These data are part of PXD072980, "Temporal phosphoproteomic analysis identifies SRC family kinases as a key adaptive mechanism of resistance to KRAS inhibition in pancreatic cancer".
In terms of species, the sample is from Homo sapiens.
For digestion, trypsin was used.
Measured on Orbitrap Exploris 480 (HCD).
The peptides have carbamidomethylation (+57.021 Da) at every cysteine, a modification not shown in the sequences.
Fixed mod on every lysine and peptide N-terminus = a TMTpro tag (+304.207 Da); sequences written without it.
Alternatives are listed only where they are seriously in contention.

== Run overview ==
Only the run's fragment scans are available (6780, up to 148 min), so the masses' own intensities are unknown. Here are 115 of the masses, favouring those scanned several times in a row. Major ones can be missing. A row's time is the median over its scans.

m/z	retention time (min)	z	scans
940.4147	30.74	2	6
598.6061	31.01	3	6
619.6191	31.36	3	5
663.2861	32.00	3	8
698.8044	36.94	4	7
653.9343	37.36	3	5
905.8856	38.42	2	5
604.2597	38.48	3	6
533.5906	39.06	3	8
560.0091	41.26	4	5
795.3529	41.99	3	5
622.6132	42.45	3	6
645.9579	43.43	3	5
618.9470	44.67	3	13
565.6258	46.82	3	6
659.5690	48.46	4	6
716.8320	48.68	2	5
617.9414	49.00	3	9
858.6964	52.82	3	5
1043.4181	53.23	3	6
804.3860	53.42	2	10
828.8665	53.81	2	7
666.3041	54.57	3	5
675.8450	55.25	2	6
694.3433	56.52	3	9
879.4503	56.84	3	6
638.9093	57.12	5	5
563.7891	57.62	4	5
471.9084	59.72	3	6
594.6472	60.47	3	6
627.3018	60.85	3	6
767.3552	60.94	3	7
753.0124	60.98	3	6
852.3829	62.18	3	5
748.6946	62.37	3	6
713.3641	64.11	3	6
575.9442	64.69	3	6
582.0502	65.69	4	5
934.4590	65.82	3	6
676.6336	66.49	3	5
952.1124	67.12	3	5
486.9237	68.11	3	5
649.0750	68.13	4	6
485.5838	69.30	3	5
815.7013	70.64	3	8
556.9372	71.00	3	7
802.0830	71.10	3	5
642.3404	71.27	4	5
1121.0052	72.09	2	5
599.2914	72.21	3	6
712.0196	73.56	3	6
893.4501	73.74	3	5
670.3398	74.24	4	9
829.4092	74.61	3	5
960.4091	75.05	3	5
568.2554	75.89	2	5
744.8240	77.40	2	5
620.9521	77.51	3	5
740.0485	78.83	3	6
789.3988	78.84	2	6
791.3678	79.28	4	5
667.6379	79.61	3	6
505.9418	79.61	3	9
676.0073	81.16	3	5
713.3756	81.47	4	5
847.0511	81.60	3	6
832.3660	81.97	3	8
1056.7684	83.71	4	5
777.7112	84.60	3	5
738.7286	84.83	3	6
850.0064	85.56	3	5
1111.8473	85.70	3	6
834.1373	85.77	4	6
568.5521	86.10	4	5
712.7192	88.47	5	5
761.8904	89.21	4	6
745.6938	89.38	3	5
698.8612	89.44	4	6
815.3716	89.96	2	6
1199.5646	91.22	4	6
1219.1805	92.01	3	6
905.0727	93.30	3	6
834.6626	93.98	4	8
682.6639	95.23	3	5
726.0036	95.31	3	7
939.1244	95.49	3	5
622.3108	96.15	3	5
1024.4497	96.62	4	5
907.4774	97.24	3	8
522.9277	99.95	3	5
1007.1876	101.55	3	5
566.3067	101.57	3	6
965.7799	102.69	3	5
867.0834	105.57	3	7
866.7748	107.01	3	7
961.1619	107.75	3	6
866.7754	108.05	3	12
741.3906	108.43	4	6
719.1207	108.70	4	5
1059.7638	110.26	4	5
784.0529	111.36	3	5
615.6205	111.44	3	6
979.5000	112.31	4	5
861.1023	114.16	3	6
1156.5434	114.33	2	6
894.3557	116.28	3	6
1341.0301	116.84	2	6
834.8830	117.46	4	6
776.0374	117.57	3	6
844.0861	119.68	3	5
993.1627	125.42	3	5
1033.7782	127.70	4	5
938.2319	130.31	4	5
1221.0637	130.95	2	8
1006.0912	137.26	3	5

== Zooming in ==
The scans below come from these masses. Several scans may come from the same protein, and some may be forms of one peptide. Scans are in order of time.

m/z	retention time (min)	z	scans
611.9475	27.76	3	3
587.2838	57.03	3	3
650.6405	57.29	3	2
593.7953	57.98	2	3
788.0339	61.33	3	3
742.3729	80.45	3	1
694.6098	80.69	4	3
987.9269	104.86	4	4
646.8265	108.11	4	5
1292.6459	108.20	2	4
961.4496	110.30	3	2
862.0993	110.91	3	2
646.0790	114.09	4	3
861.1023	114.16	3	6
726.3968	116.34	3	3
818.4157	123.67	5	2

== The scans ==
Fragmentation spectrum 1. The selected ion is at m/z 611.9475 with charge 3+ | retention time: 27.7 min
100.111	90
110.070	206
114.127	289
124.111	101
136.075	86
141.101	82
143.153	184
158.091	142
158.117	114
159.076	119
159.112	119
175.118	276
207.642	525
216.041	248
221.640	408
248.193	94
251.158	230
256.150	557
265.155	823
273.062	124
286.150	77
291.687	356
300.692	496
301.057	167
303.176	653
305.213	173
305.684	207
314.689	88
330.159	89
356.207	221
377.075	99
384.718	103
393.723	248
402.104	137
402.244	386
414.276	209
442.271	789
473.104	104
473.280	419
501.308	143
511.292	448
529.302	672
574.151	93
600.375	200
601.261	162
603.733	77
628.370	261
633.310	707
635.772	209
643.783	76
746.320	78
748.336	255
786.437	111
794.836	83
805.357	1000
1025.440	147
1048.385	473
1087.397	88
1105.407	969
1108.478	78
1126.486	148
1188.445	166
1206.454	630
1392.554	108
Sequences that fit:
1. HSVTGY[Phospho]GDCAVGAR: high
Fragment ions: [(110.070, "imm H"), (136.075, "imm Y"), (158.091, "y1-NH3"), (159.076, "TG internal"), (175.118, "y1"), (216.041, "imm Y(ph)"), (221.640, "b1 2+"), (256.150, "b2-H2O 2+"), (265.155, "b2 2+"), (273.062, "GY[Phospho]-CO internal"), (286.150, "y3-NH3"), (301.057, "GY[Phospho] internal"), (303.176, "y3"), (305.213, "tag ion"), (305.684, "b3-H2O 2+"), (314.689, "b3 2+"), (356.207, "b4-H2O 2+"), (384.718, "b5-H2O 2+"), (393.723, "b5 2+"), (402.104, "TGY[Phospho] internal"), (402.244, "y4"), (414.276, "a1"), (442.271, "b1"), (473.104, "GY[Phospho]GD internal"), (473.280, "y5"), (501.308, "a2"), (511.292, "b2-H2O"), (529.302, "b2"), (600.375, "a3"), (601.261, "b8 2+"), (603.733, "y11 2+"), (628.370, "b3"), (633.310, "y6"), (748.336, "y7"), (786.437, "b5"), (794.836, "b12 2+"), (805.357, "y8"), (1048.385, "y9"), (1087.397, "y10-H2O"), (1105.407, "y10"), (1188.445, "y11-H2O"), (1206.454, "y11"), (1392.554, "y13")]

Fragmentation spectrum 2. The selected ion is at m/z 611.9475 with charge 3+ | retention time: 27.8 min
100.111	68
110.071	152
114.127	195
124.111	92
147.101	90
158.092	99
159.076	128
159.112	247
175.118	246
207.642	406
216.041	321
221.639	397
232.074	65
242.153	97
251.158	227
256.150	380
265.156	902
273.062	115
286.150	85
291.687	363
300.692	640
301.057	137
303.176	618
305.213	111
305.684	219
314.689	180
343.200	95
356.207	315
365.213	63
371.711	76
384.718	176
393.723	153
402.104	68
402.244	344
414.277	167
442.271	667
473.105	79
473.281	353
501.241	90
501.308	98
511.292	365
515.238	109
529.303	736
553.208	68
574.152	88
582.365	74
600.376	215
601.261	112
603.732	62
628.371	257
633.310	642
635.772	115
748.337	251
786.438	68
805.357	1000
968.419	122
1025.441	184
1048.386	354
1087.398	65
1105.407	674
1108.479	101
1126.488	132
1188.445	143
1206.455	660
Same precursor as scan 1 and at about the same time. The peaks in common include that scan's y5, y6, y7, y8, y9, y10, y11 and y11 2+.
Sequences that fit:
1. HSVTGY[Phospho]GDCAVGAR: high
2. HSVT[Phospho]GYGDCAVGAR: very low
Fragment ions for the leading candidate: [(110.071, "imm H"), (158.092, "y1-NH3"), (159.076, "TG internal"), (175.118, "y1"), (216.041, "imm Y(ph)"), (221.639, "b1 2+"), (232.074, "CA internal"), (256.150, "b2-H2O 2+"), (265.156, "b2 2+"), (273.062, "GY[Phospho]-CO internal"), (286.150, "y3-NH3"), (301.057, "GY[Phospho] internal"), (303.176, "y3"), (305.213, "tag ion"), (305.684, "b3-H2O 2+"), (314.689, "b3 2+"), (356.207, "b4-H2O 2+"), (365.213, "b4 2+"), (384.718, "b5-H2O 2+"), (393.723, "b5 2+"), (402.104, "TGY[Phospho] internal"), (402.244, "y4"), (414.277, "a1"), (442.271, "b1"), (473.105, "GY[Phospho]GD internal"), (473.281, "y5"), (501.308, "a2"), (511.292, "b2-H2O"), (515.238, "b6 2+"), (529.303, "b2"), (553.208, "y10 2+"), (600.376, "a3"), (601.261, "b8 2+"), (603.732, "y11 2+"), (628.371, "b3"), (633.310, "y6"), (748.337, "y7"), (786.438, "b5"), (805.357, "y8"), (1048.386, "y9"), (1087.398, "y10-H2O"), (1105.407, "y10"), (1188.445, "y11-H2O"), (1206.455, "y11")]

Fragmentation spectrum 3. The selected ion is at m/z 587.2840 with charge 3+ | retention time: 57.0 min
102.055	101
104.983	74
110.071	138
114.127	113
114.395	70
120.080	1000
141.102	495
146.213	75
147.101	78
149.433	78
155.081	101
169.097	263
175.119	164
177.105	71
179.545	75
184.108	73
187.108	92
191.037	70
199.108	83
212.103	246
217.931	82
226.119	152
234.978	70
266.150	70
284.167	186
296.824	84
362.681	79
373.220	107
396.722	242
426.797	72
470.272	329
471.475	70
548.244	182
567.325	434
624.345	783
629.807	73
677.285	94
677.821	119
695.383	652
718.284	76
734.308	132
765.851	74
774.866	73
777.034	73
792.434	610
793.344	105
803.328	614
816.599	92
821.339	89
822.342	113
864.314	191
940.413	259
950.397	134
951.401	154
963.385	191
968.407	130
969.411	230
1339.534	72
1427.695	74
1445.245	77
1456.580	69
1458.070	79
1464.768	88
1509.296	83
Sequences that fit:
1. Y[Phospho]EGSFPAGPPPTR: very high
Fragment ions: [(102.055, "imm E"), (120.080, "imm F"), (141.102, "PA-CO internal"), (155.081, "GP internal"), (169.097, "PA internal"), (175.119, "y1"), (199.108, "PT internal"), (226.119, "PAG internal"), (284.167, "y5 2+"), (373.220, "y3"), (396.722, "y8 2+"), (470.272, "y4"), (548.244, "b1"), (567.325, "y5"), (624.345, "y6"), (677.285, "b2"), (695.383, "y7"), (734.308, "b3"), (792.434, "y8"), (793.344, "a4"), (803.328, "b4-H2O"), (821.339, "b4"), (940.413, "a5"), (950.397, "b5-H2O"), (951.401, "b5-H2O iso1"), (968.407, "b5")]

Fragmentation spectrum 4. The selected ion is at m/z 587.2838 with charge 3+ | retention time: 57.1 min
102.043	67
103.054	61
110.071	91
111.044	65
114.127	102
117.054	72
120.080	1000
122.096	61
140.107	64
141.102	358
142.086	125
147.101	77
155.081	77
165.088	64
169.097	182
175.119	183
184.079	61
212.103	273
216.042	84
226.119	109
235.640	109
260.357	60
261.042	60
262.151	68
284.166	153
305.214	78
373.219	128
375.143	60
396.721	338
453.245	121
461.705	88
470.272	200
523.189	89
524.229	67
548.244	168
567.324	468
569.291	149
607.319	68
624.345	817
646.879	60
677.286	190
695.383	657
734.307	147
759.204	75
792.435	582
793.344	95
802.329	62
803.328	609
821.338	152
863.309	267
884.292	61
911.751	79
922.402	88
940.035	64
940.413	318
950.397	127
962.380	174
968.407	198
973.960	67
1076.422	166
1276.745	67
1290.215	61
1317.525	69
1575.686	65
Same precursor as scan 3 and at about the same time. The peaks in common include that scan's y3, y4, y5, y5 2+, y6, y7, y8 and y8 2+.
Sequences that fit:
1. Y[Phospho]EGSFPAGPPPTR: very high
Fragment ions: [(120.080, "imm F"), (141.102, "PA-CO internal"), (155.081, "GP internal"), (169.097, "PA internal"), (175.119, "y1"), (216.042, "imm Y(ph)"), (226.119, "PAG internal"), (235.640, "y4 2+"), (284.166, "y5 2+"), (305.214, "tag ion"), (373.219, "y3"), (396.721, "y8 2+"), (453.245, "y4-NH3"), (470.272, "y4"), (548.244, "b1"), (567.324, "y5"), (607.319, "y6-NH3"), (624.345, "y6"), (677.286, "b2"), (695.383, "y7"), (734.307, "b3"), (792.435, "y8"), (793.344, "a4"), (803.328, "b4-H2O"), (821.338, "b4"), (940.413, "a5"), (950.397, "b5-H2O"), (968.407, "b5")]

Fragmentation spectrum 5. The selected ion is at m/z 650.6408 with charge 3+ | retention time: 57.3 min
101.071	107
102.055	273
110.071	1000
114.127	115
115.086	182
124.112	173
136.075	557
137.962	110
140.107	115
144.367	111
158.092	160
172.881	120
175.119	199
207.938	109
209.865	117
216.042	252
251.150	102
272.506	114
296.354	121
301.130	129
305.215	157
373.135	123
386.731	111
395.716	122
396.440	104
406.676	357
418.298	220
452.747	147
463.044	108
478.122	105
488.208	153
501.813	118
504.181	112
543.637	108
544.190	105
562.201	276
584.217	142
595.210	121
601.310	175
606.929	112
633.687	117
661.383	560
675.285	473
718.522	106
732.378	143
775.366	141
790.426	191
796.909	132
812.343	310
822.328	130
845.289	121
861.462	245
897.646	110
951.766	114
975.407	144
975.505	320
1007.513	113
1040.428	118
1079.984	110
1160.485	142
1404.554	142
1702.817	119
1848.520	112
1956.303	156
Sequences that fit:
1. LQDEANYHLY[Phospho]GSR: very high
Fragment ions: [(101.071, "imm Q"), (102.055, "imm E"), (110.071, "imm H"), (136.075, "imm Y"), (158.092, "y1-NH3"), (175.119, "y1"), (216.042, "imm Y(ph)"), (251.150, "HL internal"), (301.130, "YH internal"), (305.215, "tag ion"), (373.135, "QDE internal"), (406.676, "y6 2+"), (418.298, "b1"), (488.208, "y7 2+"), (544.190, "y4-H2O"), (562.201, "y4"), (661.383, "b3"), (675.285, "y5"), (790.426, "b4"), (812.343, "y6"), (861.462, "b5"), (975.407, "y7"), (975.505, "b6"), (1160.485, "y9"), (1404.554, "y11")]

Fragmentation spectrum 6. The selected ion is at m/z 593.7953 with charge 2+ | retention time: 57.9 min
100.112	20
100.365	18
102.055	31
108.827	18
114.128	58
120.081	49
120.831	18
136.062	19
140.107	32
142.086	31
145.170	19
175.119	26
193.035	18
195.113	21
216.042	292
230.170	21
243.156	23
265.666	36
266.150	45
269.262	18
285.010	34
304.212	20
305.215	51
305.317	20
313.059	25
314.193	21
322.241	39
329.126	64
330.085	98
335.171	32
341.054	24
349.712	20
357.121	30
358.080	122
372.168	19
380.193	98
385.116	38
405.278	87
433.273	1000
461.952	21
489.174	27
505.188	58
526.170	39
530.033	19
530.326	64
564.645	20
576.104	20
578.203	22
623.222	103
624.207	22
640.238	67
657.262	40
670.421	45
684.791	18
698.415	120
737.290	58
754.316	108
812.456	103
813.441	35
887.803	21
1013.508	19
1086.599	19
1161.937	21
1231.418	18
Sequences that fit:
1. QPPANY[Phospho]I: high
Fragment ions: [(195.113, "PP internal"), (216.042, "imm Y(ph)"), (266.150, "PPA internal"), (305.215, "tag ion"), (330.085, "NY[Phospho]-CO internal"), (357.121, "y2-H2O"), (358.080, "NY[Phospho] internal"), (380.193, "PPAN internal"), (405.278, "a1"), (433.273, "b1"), (489.174, "y3"), (526.170, "PANY[Phospho] internal"), (530.326, "b2"), (623.222, "PPANY[Phospho] internal"), (640.238, "y5-NH3"), (657.262, "y5"), (670.421, "a4"), (698.415, "b4"), (737.290, "y6-NH3"), (754.316, "y6"), (812.456, "b5")]

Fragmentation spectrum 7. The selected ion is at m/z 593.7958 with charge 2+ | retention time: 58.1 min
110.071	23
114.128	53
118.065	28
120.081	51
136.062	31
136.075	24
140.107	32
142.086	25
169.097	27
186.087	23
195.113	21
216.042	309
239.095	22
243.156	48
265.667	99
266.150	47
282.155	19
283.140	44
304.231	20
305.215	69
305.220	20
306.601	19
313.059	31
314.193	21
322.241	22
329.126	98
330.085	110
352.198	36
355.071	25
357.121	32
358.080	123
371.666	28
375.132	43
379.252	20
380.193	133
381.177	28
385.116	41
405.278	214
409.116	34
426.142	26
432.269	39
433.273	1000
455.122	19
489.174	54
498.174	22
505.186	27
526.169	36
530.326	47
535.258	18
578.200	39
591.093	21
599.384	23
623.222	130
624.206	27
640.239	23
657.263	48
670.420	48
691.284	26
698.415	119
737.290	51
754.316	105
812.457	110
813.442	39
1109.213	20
Same precursor as scan 6 and at about the same time. The peaks in common include scan 6's b1, b2, b4, b5, y3, y5 and y6.
Sequences that fit:
1. QPPANY[Phospho]I: very high
Fragment ions: [(136.075, "imm Y"), (169.097, "PA internal"), (186.087, "AN internal"), (195.113, "PP internal"), (216.042, "imm Y(ph)"), (266.150, "PPA internal"), (283.140, "PAN internal"), (305.215, "tag ion"), (330.085, "NY[Phospho]-CO internal"), (357.121, "y2-H2O"), (358.080, "NY[Phospho] internal"), (375.132, "y2"), (380.193, "PPAN internal"), (405.278, "a1"), (433.273, "b1"), (489.174, "y3"), (526.169, "PANY[Phospho] internal"), (530.326, "b2"), (599.384, "a3"), (623.222, "PPANY[Phospho] internal"), (640.239, "y5-NH3"), (657.263, "y5"), (670.420, "a4"), (698.415, "b4"), (737.290, "y6-NH3"), (754.316, "y6"), (812.457, "b5")]

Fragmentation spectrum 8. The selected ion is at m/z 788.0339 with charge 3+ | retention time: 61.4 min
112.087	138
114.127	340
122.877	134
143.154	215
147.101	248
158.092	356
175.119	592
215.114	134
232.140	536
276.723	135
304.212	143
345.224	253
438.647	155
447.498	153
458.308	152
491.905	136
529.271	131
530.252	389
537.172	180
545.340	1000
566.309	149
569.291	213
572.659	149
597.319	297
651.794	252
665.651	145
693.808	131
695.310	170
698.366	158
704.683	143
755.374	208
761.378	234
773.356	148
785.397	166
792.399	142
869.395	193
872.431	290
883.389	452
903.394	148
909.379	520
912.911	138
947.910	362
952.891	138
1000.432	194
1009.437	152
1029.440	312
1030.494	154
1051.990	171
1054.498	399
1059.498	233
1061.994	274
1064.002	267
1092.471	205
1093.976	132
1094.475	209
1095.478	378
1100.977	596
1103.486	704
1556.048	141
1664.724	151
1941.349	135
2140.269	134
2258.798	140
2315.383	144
Sequences that fit:
1. YETSSTSAGDRY[Phospho]DSLLGR: very high
Fragment ions: [(112.087, "imm R-NH3"), (158.092, "y1-NH3"), (175.119, "y1"), (215.114, "y2-NH3"), (232.140, "y2"), (345.224, "y3"), (458.308, "y4"), (530.252, "y8 2+"), (545.340, "y5"), (597.319, "b2"), (651.794, "y11 2+"), (695.310, "y12 2+"), (698.366, "b3"), (755.374, "precursor-H3PO4 3+"), (785.397, "b4"), (872.431, "b5"), (883.389, "y16 2+"), (903.394, "y7"), (909.379, "b13 2+"), (947.910, "y17 2+"), (952.891, "b14 2+"), (1000.432, "b15-H2O 2+"), (1009.437, "b15 2+"), (1059.498, "y8"), (1664.724, "y15")]

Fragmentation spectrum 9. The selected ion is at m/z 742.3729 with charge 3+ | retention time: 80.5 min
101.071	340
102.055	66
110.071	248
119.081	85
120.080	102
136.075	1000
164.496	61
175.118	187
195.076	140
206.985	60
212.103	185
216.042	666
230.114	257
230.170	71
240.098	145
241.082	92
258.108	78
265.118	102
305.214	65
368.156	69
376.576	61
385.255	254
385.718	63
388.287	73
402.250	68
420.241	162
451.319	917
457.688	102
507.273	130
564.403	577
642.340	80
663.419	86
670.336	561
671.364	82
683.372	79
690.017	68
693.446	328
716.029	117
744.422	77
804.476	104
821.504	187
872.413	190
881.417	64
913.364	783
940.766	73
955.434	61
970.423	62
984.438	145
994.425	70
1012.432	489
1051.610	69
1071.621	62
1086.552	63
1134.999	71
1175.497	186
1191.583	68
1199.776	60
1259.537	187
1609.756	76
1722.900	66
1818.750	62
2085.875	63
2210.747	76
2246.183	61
Sequences that fit:
1. DSYY[Phospho]VYTQQELK: high
Fragment ions: [(101.071, "imm Q"), (102.055, "imm E"), (136.075, "imm Y"), (212.103, "TQ-H2O internal"), (216.042, "imm Y(ph)"), (230.114, "TQ internal"), (240.098, "QE-H2O internal"), (258.108, "QE internal"), (265.118, "YT internal"), (305.214, "tag ion"), (402.250, "y4-H2O 2+"), (420.241, "b1"), (451.319, "y1"), (507.273, "b2"), (564.403, "y2"), (642.340, "a3"), (670.336, "b3"), (693.446, "y3"), (804.476, "y4-NH3"), (821.504, "y4"), (913.364, "b4"), (984.438, "a5"), (994.425, "b5-H2O"), (1012.432, "b5"), (1175.497, "b6")]

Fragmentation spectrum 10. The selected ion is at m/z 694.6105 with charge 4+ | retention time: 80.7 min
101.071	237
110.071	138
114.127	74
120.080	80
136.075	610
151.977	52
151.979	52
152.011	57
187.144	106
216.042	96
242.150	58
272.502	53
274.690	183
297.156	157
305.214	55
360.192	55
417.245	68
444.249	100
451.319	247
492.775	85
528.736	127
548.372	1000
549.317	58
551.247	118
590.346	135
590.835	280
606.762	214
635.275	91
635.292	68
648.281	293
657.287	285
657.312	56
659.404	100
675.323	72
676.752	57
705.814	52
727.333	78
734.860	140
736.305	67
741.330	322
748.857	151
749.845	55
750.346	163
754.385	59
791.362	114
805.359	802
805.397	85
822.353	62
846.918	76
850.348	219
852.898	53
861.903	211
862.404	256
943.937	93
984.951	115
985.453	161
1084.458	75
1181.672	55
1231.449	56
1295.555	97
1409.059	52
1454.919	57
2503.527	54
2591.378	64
Sequences that fit:
1. Y[Phospho]GMNPHQTPAQLYTLQPK: very high
Fragment ions: [(101.071, "imm Q"), (110.071, "imm H"), (136.075, "imm Y"), (216.042, "imm Y(ph)"), (242.150, "QL internal"), (274.690, "y2 2+"), (297.156, "PAQ internal"), (305.214, "tag ion"), (451.319, "y1"), (548.372, "y2"), (606.762, "b7 2+"), (648.281, "b8-H2O 2+"), (657.287, "b8 2+"), (659.404, "y3-NH3"), (705.814, "b9 2+"), (736.305, "b3"), (741.330, "b10 2+"), (805.359, "b11 2+"), (822.353, "a4"), (850.348, "b4"), (852.898, "b12-H2O 2+"), (861.903, "b12 2+"), (862.404, "b12 2+ iso1"), (984.951, "b14-H2O 2+"), (985.453, "b14-NH3 2+"), (1084.458, "b6"), (1295.555, "b8-H2O")]

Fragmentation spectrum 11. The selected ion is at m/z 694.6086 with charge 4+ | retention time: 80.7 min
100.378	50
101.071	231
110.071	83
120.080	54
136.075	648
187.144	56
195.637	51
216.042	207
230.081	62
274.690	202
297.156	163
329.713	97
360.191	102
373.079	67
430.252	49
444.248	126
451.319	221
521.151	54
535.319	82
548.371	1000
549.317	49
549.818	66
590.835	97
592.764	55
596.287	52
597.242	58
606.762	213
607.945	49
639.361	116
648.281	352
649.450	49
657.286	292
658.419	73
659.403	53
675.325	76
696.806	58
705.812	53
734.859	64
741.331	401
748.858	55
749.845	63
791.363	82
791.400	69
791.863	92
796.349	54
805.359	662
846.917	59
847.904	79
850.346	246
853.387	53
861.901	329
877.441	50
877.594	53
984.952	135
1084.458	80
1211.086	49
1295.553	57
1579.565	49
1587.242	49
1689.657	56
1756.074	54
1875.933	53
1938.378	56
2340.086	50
The same precursor as scan 10 and at about the same time. The peaks in common include scan 10's b8 2+, b9 2+, b10 2+, b11 2+, b12 2+, y1, y2 and y2 2+.
Sequences that fit:
1. Y[Phospho]GMNPHQTPAQLYTLQPK: very high
Fragment ions: [(101.071, "imm Q"), (110.071, "imm H"), (136.075, "imm Y"), (216.042, "imm Y(ph)"), (274.690, "y2 2+"), (297.156, "PAQ internal"), (451.319, "y1"), (548.371, "y2"), (606.762, "b7 2+"), (648.281, "b8-H2O 2+"), (657.286, "b8 2+"), (658.419, "y3-H2O"), (659.403, "y3-NH3"), (696.806, "b9-H2O 2+"), (705.812, "b9 2+"), (741.331, "b10 2+"), (796.349, "b11-H2O 2+"), (805.359, "b11 2+"), (850.346, "b4"), (853.387, "b12-NH3 2+"), (861.901, "b12 2+"), (984.952, "b14-H2O 2+"), (1084.458, "b6"), (1295.553, "b8-H2O")]

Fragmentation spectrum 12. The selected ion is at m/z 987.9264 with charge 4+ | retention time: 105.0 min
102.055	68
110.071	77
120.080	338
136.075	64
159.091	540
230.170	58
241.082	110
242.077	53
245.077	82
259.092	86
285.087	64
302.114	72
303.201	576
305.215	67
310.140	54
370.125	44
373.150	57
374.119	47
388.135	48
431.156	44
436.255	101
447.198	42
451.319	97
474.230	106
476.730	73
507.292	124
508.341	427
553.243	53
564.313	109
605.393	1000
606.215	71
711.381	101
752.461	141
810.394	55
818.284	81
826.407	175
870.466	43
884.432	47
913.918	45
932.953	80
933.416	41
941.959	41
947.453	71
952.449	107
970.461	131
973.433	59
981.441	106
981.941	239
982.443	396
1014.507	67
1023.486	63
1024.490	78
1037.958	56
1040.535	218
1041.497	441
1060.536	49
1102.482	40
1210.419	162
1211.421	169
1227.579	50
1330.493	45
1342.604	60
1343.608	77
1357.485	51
Sequences that fit:
1. MAGFDGSAWDEEEEEPPDHQYY[Phospho]NDFPGK: low
2. MAGFDGSAWDEEEEEPPDHQY[Phospho]YNDFPGK: low
Fragment ions for the leading candidate: [(102.055, "imm E"), (110.071, "imm H"), (120.080, "imm F"), (136.075, "imm Y"), (159.091, "imm W"), (241.082, "EE-H2O internal"), (245.077, "DE internal"), (259.092, "EE internal"), (302.114, "WD internal"), (303.201, "y3 2+"), (305.215, "tag ion"), (310.140, "PPD internal"), (370.125, "EEE-H2O internal"), (373.150, "AWD internal"), (374.119, "DEE internal"), (388.135, "EEE internal"), (431.156, "WDE internal"), (436.255, "b1"), (447.198, "PPDH internal"), (451.319, "y1"), (507.292, "b2"), (508.341, "y2"), (564.313, "b3"), (605.393, "y3"), (711.381, "b4"), (752.461, "y4"), (826.407, "b5"), (952.449, "b7-H2O"), (970.461, "b7"), (981.441, "y13 2+"), (981.941, "y13 2+ iso1"), (982.443, "y13 2+ iso2"), (1023.486, "b8-H2O"), (1024.490, "b8-H2O iso1"), (1041.497, "b8"), (1227.579, "b9"), (1342.604, "b10"), (1343.608, "b10 iso1")]

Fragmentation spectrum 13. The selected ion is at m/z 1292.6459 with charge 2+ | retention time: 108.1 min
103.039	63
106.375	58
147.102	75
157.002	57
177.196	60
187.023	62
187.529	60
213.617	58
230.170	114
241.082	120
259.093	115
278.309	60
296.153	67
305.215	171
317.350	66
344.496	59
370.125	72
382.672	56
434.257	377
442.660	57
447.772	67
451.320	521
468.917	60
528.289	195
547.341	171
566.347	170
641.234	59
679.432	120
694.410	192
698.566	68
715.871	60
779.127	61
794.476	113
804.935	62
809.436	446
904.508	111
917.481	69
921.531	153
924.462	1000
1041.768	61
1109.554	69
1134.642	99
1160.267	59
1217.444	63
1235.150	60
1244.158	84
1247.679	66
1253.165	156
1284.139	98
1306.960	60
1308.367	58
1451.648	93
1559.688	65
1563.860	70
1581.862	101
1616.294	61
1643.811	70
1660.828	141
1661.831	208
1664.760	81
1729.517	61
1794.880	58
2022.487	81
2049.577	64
Sequences that fit:
1. ELFDDPSY[Phospho]VNVQNLDK: high
Fragment ions: [(305.215, "tag ion"), (434.257, "b1"), (451.320, "y1"), (547.341, "b2"), (566.347, "y2"), (641.234, "PSY[Phospho]VN internal"), (679.432, "y3"), (694.410, "b3"), (809.436, "b4"), (904.508, "y5-NH3"), (921.531, "y5"), (924.462, "b5"), (1134.642, "y7"), (1284.139, "precursor-NH3 2+"), (1643.811, "y11-NH3"), (1660.828, "y11"), (1661.831, "y11 iso1")]

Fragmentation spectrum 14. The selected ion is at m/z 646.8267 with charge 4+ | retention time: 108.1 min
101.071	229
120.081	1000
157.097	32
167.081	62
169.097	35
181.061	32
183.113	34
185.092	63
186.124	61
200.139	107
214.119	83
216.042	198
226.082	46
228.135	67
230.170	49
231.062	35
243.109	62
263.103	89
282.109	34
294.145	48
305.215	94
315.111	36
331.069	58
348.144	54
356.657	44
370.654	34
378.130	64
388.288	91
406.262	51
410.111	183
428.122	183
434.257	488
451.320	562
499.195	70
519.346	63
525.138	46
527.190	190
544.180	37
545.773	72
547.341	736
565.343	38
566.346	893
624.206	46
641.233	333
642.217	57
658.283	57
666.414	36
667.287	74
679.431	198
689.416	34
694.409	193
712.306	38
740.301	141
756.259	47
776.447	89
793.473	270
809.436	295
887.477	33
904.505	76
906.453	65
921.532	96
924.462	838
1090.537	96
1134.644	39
The same neutral mass as scan 13, in a different charge state and at about the same time. A modification may sit on another residue here, which would move the fragments between the two sites. Shared peaks include that scan's b3, b4, b5, y1, y2, y3, y5 and y7.
Sequences that fit:
1. ELFDDPS[Phospho]YVNVQNLDK: moderate
2. ELFDDPSY[Phospho]VNVQNLDK: very low
Fragment ions for the leading candidate: [(101.071, "imm Q"), (120.081, "imm F"), (186.124, "VN-CO internal"), (200.139, "VQ-CO internal"), (214.119, "VN internal"), (228.135, "VQ internal"), (231.062, "DD internal"), (243.109, "QN internal"), (263.103, "FD internal"), (305.215, "tag ion"), (331.069, "S[Phospho]Y internal"), (378.130, "FDD internal"), (406.262, "a1"), (410.111, "PS[Phospho]Y-H2O internal"), (428.122, "PS[Phospho]Y internal"), (434.257, "b1"), (451.320, "y1"), (519.346, "a2"), (527.190, "PS[Phospho]YV internal"), (544.180, "S[Phospho]YVN internal"), (547.341, "b2"), (566.346, "y2"), (641.233, "PS[Phospho]YVN internal"), (666.414, "a3"), (679.431, "y3"), (694.409, "b3"), (740.301, "PS[Phospho]YVNV internal"), (776.447, "y4-NH3"), (793.473, "y4"), (809.436, "b4"), (904.505, "y5-NH3"), (906.453, "b5-H2O"), (921.532, "y5"), (924.462, "b5"), (1090.537, "b7-H3PO4"), (1134.644, "y7")]

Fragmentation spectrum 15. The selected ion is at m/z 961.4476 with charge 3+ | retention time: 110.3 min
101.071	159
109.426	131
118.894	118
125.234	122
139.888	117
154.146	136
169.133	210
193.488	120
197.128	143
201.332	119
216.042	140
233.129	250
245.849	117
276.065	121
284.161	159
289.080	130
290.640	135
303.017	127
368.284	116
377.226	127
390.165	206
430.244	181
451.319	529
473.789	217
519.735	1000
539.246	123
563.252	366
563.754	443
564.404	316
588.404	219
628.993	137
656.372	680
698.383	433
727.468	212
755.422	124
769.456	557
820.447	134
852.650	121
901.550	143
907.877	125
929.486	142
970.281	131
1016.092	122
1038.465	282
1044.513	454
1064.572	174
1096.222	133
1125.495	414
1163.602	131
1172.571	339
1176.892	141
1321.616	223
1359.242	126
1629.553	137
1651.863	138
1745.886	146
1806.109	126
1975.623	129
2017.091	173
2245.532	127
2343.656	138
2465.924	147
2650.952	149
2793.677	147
Sequences that fit:
1. GFFICDQPYEPVSPY[Phospho]SCK: high
Fragment ions: [(101.071, "imm Q"), (169.133, "PV-CO internal"), (197.128, "PV internal"), (216.042, "imm Y(ph)"), (276.065, "CD internal"), (284.161, "PVS internal"), (390.165, "PYE internal"), (451.319, "y1"), (519.735, "y5 2+"), (563.252, "y6 2+"), (563.754, "y6 2+ iso1"), (656.372, "b3"), (698.383, "y3"), (769.456, "b4"), (929.486, "b5"), (1038.465, "y5"), (1044.513, "b6"), (1125.495, "y6"), (1172.571, "b7"), (1321.616, "y8")]

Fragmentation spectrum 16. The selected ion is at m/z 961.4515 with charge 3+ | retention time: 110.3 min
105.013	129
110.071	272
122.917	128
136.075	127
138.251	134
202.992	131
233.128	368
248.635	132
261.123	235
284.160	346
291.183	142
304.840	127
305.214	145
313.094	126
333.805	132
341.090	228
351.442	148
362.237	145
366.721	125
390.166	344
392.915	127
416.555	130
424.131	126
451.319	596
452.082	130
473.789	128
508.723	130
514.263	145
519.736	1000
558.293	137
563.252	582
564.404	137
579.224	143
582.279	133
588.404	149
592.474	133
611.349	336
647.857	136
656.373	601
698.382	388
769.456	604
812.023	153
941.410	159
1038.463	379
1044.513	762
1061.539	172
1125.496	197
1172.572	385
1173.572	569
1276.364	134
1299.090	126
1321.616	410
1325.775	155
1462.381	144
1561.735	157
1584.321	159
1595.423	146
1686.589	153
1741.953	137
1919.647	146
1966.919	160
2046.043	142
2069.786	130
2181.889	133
Same precursor as scan 15 and at about the same time. Shared peaks include that scan's b7, y1, y3, y5, y5 2+, y6, y6 2+ and y8.
Sequences that fit:
1. GFFICDQPYEPVSPY[Phospho]SCK: very high
Fragment ions: [(136.075, "imm Y"), (233.128, "PY-CO internal"), (261.123, "PY internal"), (284.160, "PVS internal"), (305.214, "tag ion"), (313.094, "PY[Phospho]-CO internal"), (341.090, "PY[Phospho] internal"), (362.237, "b1"), (390.166, "PYE internal"), (451.319, "y1"), (519.736, "y5 2+"), (563.252, "y6 2+"), (611.349, "y2"), (656.373, "b3"), (698.382, "y3"), (769.456, "b4"), (941.410, "y4"), (1038.463, "y5"), (1044.513, "b6"), (1125.496, "y6"), (1172.572, "b7"), (1321.616, "y8"), (1561.735, "b10")]

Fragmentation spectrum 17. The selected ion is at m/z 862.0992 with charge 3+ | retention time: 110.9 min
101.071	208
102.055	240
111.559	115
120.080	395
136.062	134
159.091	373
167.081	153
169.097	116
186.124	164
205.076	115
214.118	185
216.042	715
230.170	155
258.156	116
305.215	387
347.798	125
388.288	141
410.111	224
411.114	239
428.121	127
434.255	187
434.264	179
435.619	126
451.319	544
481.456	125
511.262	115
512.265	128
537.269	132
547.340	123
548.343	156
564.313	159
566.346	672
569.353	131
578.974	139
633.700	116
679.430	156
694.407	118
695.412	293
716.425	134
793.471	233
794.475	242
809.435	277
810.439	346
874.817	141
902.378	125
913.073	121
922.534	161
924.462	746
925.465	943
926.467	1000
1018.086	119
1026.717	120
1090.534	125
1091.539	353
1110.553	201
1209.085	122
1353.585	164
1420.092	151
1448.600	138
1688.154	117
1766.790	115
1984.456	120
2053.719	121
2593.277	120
Same neutral mass as scan 13, at another charge, but 3 min later. Recurring here: that scan's b1, b2, b3, b4, b5, y1, y2 and y3.
Sequences that fit:
1. ELFDDPSY[Phospho]VNVQNLDK: moderate
2. ELFDDPS[Phospho]YVNVQNLDK: very low
Fragment ions for the leading candidate: [(101.071, "imm Q"), (102.055, "imm E"), (120.080, "imm F"), (216.042, "imm Y(ph)"), (305.215, "tag ion"), (410.111, "PSY[Phospho]-H2O internal"), (428.121, "PSY[Phospho] internal"), (434.255, "b1"), (451.319, "y1"), (547.340, "b2"), (566.346, "y2"), (679.430, "y3"), (694.407, "b3"), (793.471, "y4"), (809.435, "b4"), (924.462, "b5"), (1090.534, "b7-H2O")]

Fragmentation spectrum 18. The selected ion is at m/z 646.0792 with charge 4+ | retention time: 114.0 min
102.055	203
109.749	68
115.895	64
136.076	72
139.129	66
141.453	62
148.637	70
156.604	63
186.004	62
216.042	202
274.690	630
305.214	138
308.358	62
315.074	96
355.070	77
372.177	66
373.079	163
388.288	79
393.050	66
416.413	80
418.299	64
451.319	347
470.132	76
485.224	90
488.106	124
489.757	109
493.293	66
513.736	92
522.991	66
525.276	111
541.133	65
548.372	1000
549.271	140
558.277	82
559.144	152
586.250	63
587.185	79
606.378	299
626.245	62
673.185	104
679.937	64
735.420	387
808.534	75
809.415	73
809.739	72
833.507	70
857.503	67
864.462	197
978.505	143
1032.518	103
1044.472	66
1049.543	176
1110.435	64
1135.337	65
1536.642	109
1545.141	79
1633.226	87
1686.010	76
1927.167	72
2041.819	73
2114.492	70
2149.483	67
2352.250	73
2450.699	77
Sequences that fit:
1. STLEENAY[Phospho]EDIVGDLPK: very high
Fragment ions: [(102.055, "imm E"), (136.076, "imm Y"), (216.042, "imm Y(ph)"), (274.690, "y2 2+"), (305.214, "tag ion"), (315.074, "AY[Phospho] internal"), (355.070, "Y[Phospho]E-H2O internal"), (372.177, "LEE internal"), (373.079, "Y[Phospho]E internal"), (451.319, "y1"), (488.106, "Y[Phospho]ED internal"), (493.293, "b2"), (548.372, "y2"), (559.144, "AY[Phospho]ED internal"), (606.378, "b3"), (735.420, "b4"), (833.507, "y5"), (864.462, "b5"), (978.505, "b6"), (1032.518, "b7-NH3"), (1049.543, "b7"), (1536.642, "b10")]

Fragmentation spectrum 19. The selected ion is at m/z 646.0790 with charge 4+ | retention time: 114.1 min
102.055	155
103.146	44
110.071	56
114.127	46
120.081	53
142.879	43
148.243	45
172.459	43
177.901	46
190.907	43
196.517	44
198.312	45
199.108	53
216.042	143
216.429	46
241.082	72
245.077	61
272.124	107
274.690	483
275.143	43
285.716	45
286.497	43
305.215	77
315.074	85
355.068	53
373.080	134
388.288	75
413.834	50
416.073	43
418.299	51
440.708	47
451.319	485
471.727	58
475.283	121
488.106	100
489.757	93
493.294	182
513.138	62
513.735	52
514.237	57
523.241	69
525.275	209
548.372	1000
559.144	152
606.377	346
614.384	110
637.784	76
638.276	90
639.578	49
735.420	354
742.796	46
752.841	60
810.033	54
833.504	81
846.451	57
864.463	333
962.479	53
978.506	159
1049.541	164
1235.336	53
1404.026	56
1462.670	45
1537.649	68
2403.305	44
The same precursor as scan 18 and at about the same time. Recurring here: scan 18's b4, b5, b6, b7, y1, y2, y2 2+ and y5.
Sequences that fit:
1. STLEENAY[Phospho]EDIVGDLPK: very high
Fragment ions: [(102.055, "imm E"), (216.042, "imm Y(ph)"), (245.077, "ED internal"), (272.124, "VGD internal"), (274.690, "y2 2+"), (305.215, "tag ion"), (315.074, "AY[Phospho] internal"), (355.068, "Y[Phospho]E-H2O internal"), (373.080, "Y[Phospho]E internal"), (451.319, "y1"), (475.283, "b2-H2O"), (488.106, "Y[Phospho]ED internal"), (493.294, "b2"), (548.372, "y2"), (559.144, "AY[Phospho]ED internal"), (606.377, "b3"), (735.420, "b4"), (833.504, "y5"), (846.451, "b5-H2O"), (864.463, "b5"), (978.506, "b6"), (1049.541, "b7")]

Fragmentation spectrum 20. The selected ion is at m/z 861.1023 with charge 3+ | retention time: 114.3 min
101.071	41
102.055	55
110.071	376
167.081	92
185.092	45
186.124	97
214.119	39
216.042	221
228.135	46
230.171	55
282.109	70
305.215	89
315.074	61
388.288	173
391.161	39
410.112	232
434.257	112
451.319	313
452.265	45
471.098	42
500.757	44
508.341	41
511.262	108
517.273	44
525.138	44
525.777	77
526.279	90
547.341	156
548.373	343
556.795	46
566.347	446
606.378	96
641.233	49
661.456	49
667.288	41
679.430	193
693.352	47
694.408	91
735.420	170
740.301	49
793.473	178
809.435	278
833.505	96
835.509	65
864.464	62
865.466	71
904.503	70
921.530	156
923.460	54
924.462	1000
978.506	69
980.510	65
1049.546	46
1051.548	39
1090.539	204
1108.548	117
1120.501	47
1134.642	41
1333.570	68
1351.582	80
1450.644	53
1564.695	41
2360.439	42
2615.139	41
Same neutral mass as scan 19, at another charge and at about the same time. Recurring here: scan 19's b3, b4, b5, b6, b7, y1, y2 and y5.
Sequences that fit:
1. STLEENAY[Phospho]EDIVGDLPK: very high
Fragment ions: [(102.055, "imm E"), (216.042, "imm Y(ph)"), (305.215, "tag ion"), (451.319, "y1"), (548.373, "y2"), (606.378, "b3"), (661.456, "y3"), (735.420, "b4"), (833.505, "y5"), (864.464, "b5"), (978.506, "b6"), (1049.546, "b7")]

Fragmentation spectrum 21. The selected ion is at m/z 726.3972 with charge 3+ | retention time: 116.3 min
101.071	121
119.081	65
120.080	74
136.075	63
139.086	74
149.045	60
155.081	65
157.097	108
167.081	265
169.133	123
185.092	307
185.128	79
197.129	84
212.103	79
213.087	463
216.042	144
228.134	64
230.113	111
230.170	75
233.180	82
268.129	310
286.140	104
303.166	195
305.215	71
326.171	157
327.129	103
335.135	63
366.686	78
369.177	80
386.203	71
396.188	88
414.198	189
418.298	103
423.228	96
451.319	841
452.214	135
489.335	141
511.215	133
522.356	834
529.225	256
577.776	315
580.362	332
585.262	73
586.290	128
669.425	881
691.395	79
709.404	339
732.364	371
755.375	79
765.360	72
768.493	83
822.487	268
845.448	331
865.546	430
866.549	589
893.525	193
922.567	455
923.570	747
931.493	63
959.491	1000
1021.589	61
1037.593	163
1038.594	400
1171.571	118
Sequences that fit:
1. LAY[Phospho]INPDLALEEK: very high
Fragment ions: [(136.075, "imm Y"), (216.042, "imm Y(ph)"), (305.215, "tag ion"), (326.171, "PDL internal"), (327.129, "NPD internal"), (418.298, "b1"), (451.319, "y1"), (489.335, "b2"), (580.362, "y2"), (691.395, "y3-H2O"), (709.404, "y3"), (732.364, "b3"), (822.487, "y4"), (845.448, "b4"), (893.525, "y5"), (931.493, "a5"), (959.491, "b5"), (1171.571, "b7")]

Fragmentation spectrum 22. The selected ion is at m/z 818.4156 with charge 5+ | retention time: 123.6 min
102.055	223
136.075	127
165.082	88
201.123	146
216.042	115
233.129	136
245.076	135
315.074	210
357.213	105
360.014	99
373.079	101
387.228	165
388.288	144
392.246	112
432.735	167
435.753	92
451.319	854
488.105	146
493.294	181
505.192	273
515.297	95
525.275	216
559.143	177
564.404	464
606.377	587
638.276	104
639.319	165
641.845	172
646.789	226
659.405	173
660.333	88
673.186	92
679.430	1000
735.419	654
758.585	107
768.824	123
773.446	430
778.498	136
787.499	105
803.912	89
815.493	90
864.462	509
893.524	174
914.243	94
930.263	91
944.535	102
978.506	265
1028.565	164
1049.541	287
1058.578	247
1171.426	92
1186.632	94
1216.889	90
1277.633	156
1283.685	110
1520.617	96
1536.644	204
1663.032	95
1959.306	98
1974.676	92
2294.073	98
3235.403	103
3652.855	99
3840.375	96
Against scan 18, the neutral mass is about 1506.75 Da heavier. Shared peaks include scan 18's b2, b3, b4, b5, b6, b7, b10 and y1.
Sequences that fit:
1. STLEENAY[Phospho]EDIVGDLPKENPYEDVDLK: very high
Fragment ions: [(102.055, "imm E"), (136.075, "imm Y"), (216.042, "imm Y(ph)"), (245.076, "ED internal"), (315.074, "AY[Phospho] internal"), (373.079, "Y[Phospho]E internal"), (392.246, "b1"), (451.319, "y1"), (488.105, "Y[Phospho]ED internal"), (493.294, "b2"), (505.192, "PYED internal"), (559.143, "AY[Phospho]ED internal"), (564.404, "y2"), (606.377, "b3"), (641.845, "y8 2+"), (659.405, "PKE internal"), (679.430, "y3"), (735.419, "b4"), (773.446, "PKEN internal"), (778.498, "y4"), (864.462, "b5"), (893.524, "y5"), (978.506, "b6"), (1049.541, "b7"), (1536.644, "b10")]

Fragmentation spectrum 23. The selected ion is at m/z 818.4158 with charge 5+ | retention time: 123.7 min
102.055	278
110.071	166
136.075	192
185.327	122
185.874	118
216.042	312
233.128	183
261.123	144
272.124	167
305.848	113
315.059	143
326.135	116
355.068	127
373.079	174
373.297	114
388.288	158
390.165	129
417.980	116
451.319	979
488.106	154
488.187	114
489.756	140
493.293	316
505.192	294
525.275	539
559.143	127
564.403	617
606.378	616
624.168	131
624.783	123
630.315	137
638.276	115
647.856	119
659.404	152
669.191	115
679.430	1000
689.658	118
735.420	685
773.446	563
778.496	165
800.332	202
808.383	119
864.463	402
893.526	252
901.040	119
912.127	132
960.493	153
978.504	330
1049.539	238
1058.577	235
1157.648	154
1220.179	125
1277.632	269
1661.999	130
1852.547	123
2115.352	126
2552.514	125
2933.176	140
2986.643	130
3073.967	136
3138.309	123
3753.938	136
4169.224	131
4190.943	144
The same precursor as scan 22 and at about the same time. A modification may sit on another residue here, which would move the fragments between the two sites. The peaks in common include scan 22's b5, b6, b7, y1, y2, y3, y4 and y5.
Sequences that fit:
1. STLEENAYEDIVGDLPKENPY[Phospho]EDVDLK: low
2. STLEENAY[Phospho]EDIVGDLPKENPYEDVDLK: very low
Fragment ions for the leading candidate: [(102.055, "imm E"), (136.075, "imm Y"), (216.042, "imm Y(ph)"), (272.124, "VGD internal"), (355.068, "Y[Phospho]E-H2O internal"), (373.079, "Y[Phospho]E internal"), (451.319, "y1"), (488.106, "Y[Phospho]ED internal"), (493.293, "b2"), (564.403, "y2"), (606.378, "b3"), (624.783, "y7-NH3 2+"), (659.404, "PKE internal"), (679.430, "y3"), (735.420, "b4"), (773.446, "PKEN internal"), (778.496, "y4"), (864.463, "b5"), (893.526, "y5"), (960.493, "b6-H2O"), (978.504, "b6"), (1049.539, "b7")]

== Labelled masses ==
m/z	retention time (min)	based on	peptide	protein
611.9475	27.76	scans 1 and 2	HSVTGY[Phospho]GDCAVGAR	AJUBA
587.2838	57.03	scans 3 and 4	Y[Phospho]EGSFPAGPPPTR	AJUBA
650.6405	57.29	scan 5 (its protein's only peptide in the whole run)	LQDEANYHLY[Phospho]GSR	RIPK1 (rests on one peptide)
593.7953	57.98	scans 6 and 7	QPPANY[Phospho]I	AJUBA
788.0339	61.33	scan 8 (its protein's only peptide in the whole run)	YETSSTSAGDRY[Phospho]DSLLGR	PPP1R12A (rests on one peptide)
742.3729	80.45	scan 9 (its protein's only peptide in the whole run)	DSYY[Phospho]VYTQQELK	DOCK5 (rests on one peptide)
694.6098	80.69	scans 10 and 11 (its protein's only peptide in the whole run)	Y[Phospho]GMNPHQTPAQLYTLQPK	ATIC (rests on one peptide)
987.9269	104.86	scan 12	MAGFDGSAWDEEEEEPPDHQYY[Phospho]NDFPGK (site uncertain)	SHC1
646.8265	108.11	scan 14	ELFDDPS[Phospho]YVNVQNLDK (site uncertain)	SHC1
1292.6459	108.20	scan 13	ELFDDPSY[Phospho]VNVQNLDK	SHC1
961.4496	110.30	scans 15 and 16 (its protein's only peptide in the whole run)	GFFICDQPYEPVSPY[Phospho]SCK	EPRS1 (rests on one peptide)
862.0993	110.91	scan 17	ELFDDPSY[Phospho]VNVQNLDK (site uncertain)	SHC1
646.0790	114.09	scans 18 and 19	STLEENAY[Phospho]EDIVGDLPK	DENND2B
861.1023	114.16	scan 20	STLEENAY[Phospho]EDIVGDLPK	DENND2B
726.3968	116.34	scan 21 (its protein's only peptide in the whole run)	LAY[Phospho]INPDLALEEK	STIP1 (rests on one peptide)
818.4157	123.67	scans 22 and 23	STLEENAY[Phospho]EDIVGDLPKENPYEDVDLK	DENND2B

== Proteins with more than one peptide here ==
- Scans 1, 2, 3, 4, 6 and 7: 3 peptides of LIM domain-containing protein ajuba (AJUBA, Q96IF1). These scans cover residues 85-97, 262-275 and 532-538 of its 538 residues.
- Scans 12, 13, 14 and 17: 2 peptides of SHC-transforming protein 1 (SHC1, P29353). These scans cover residues 329-356 and 420-435 of its 583 residues.
- Scans 18, 19, 20, 22 and 23: 2 peptides of DENN domain-containing protein 2B (DENND2B, P78524). These scans cover residues 481-507 of its 1137 residues.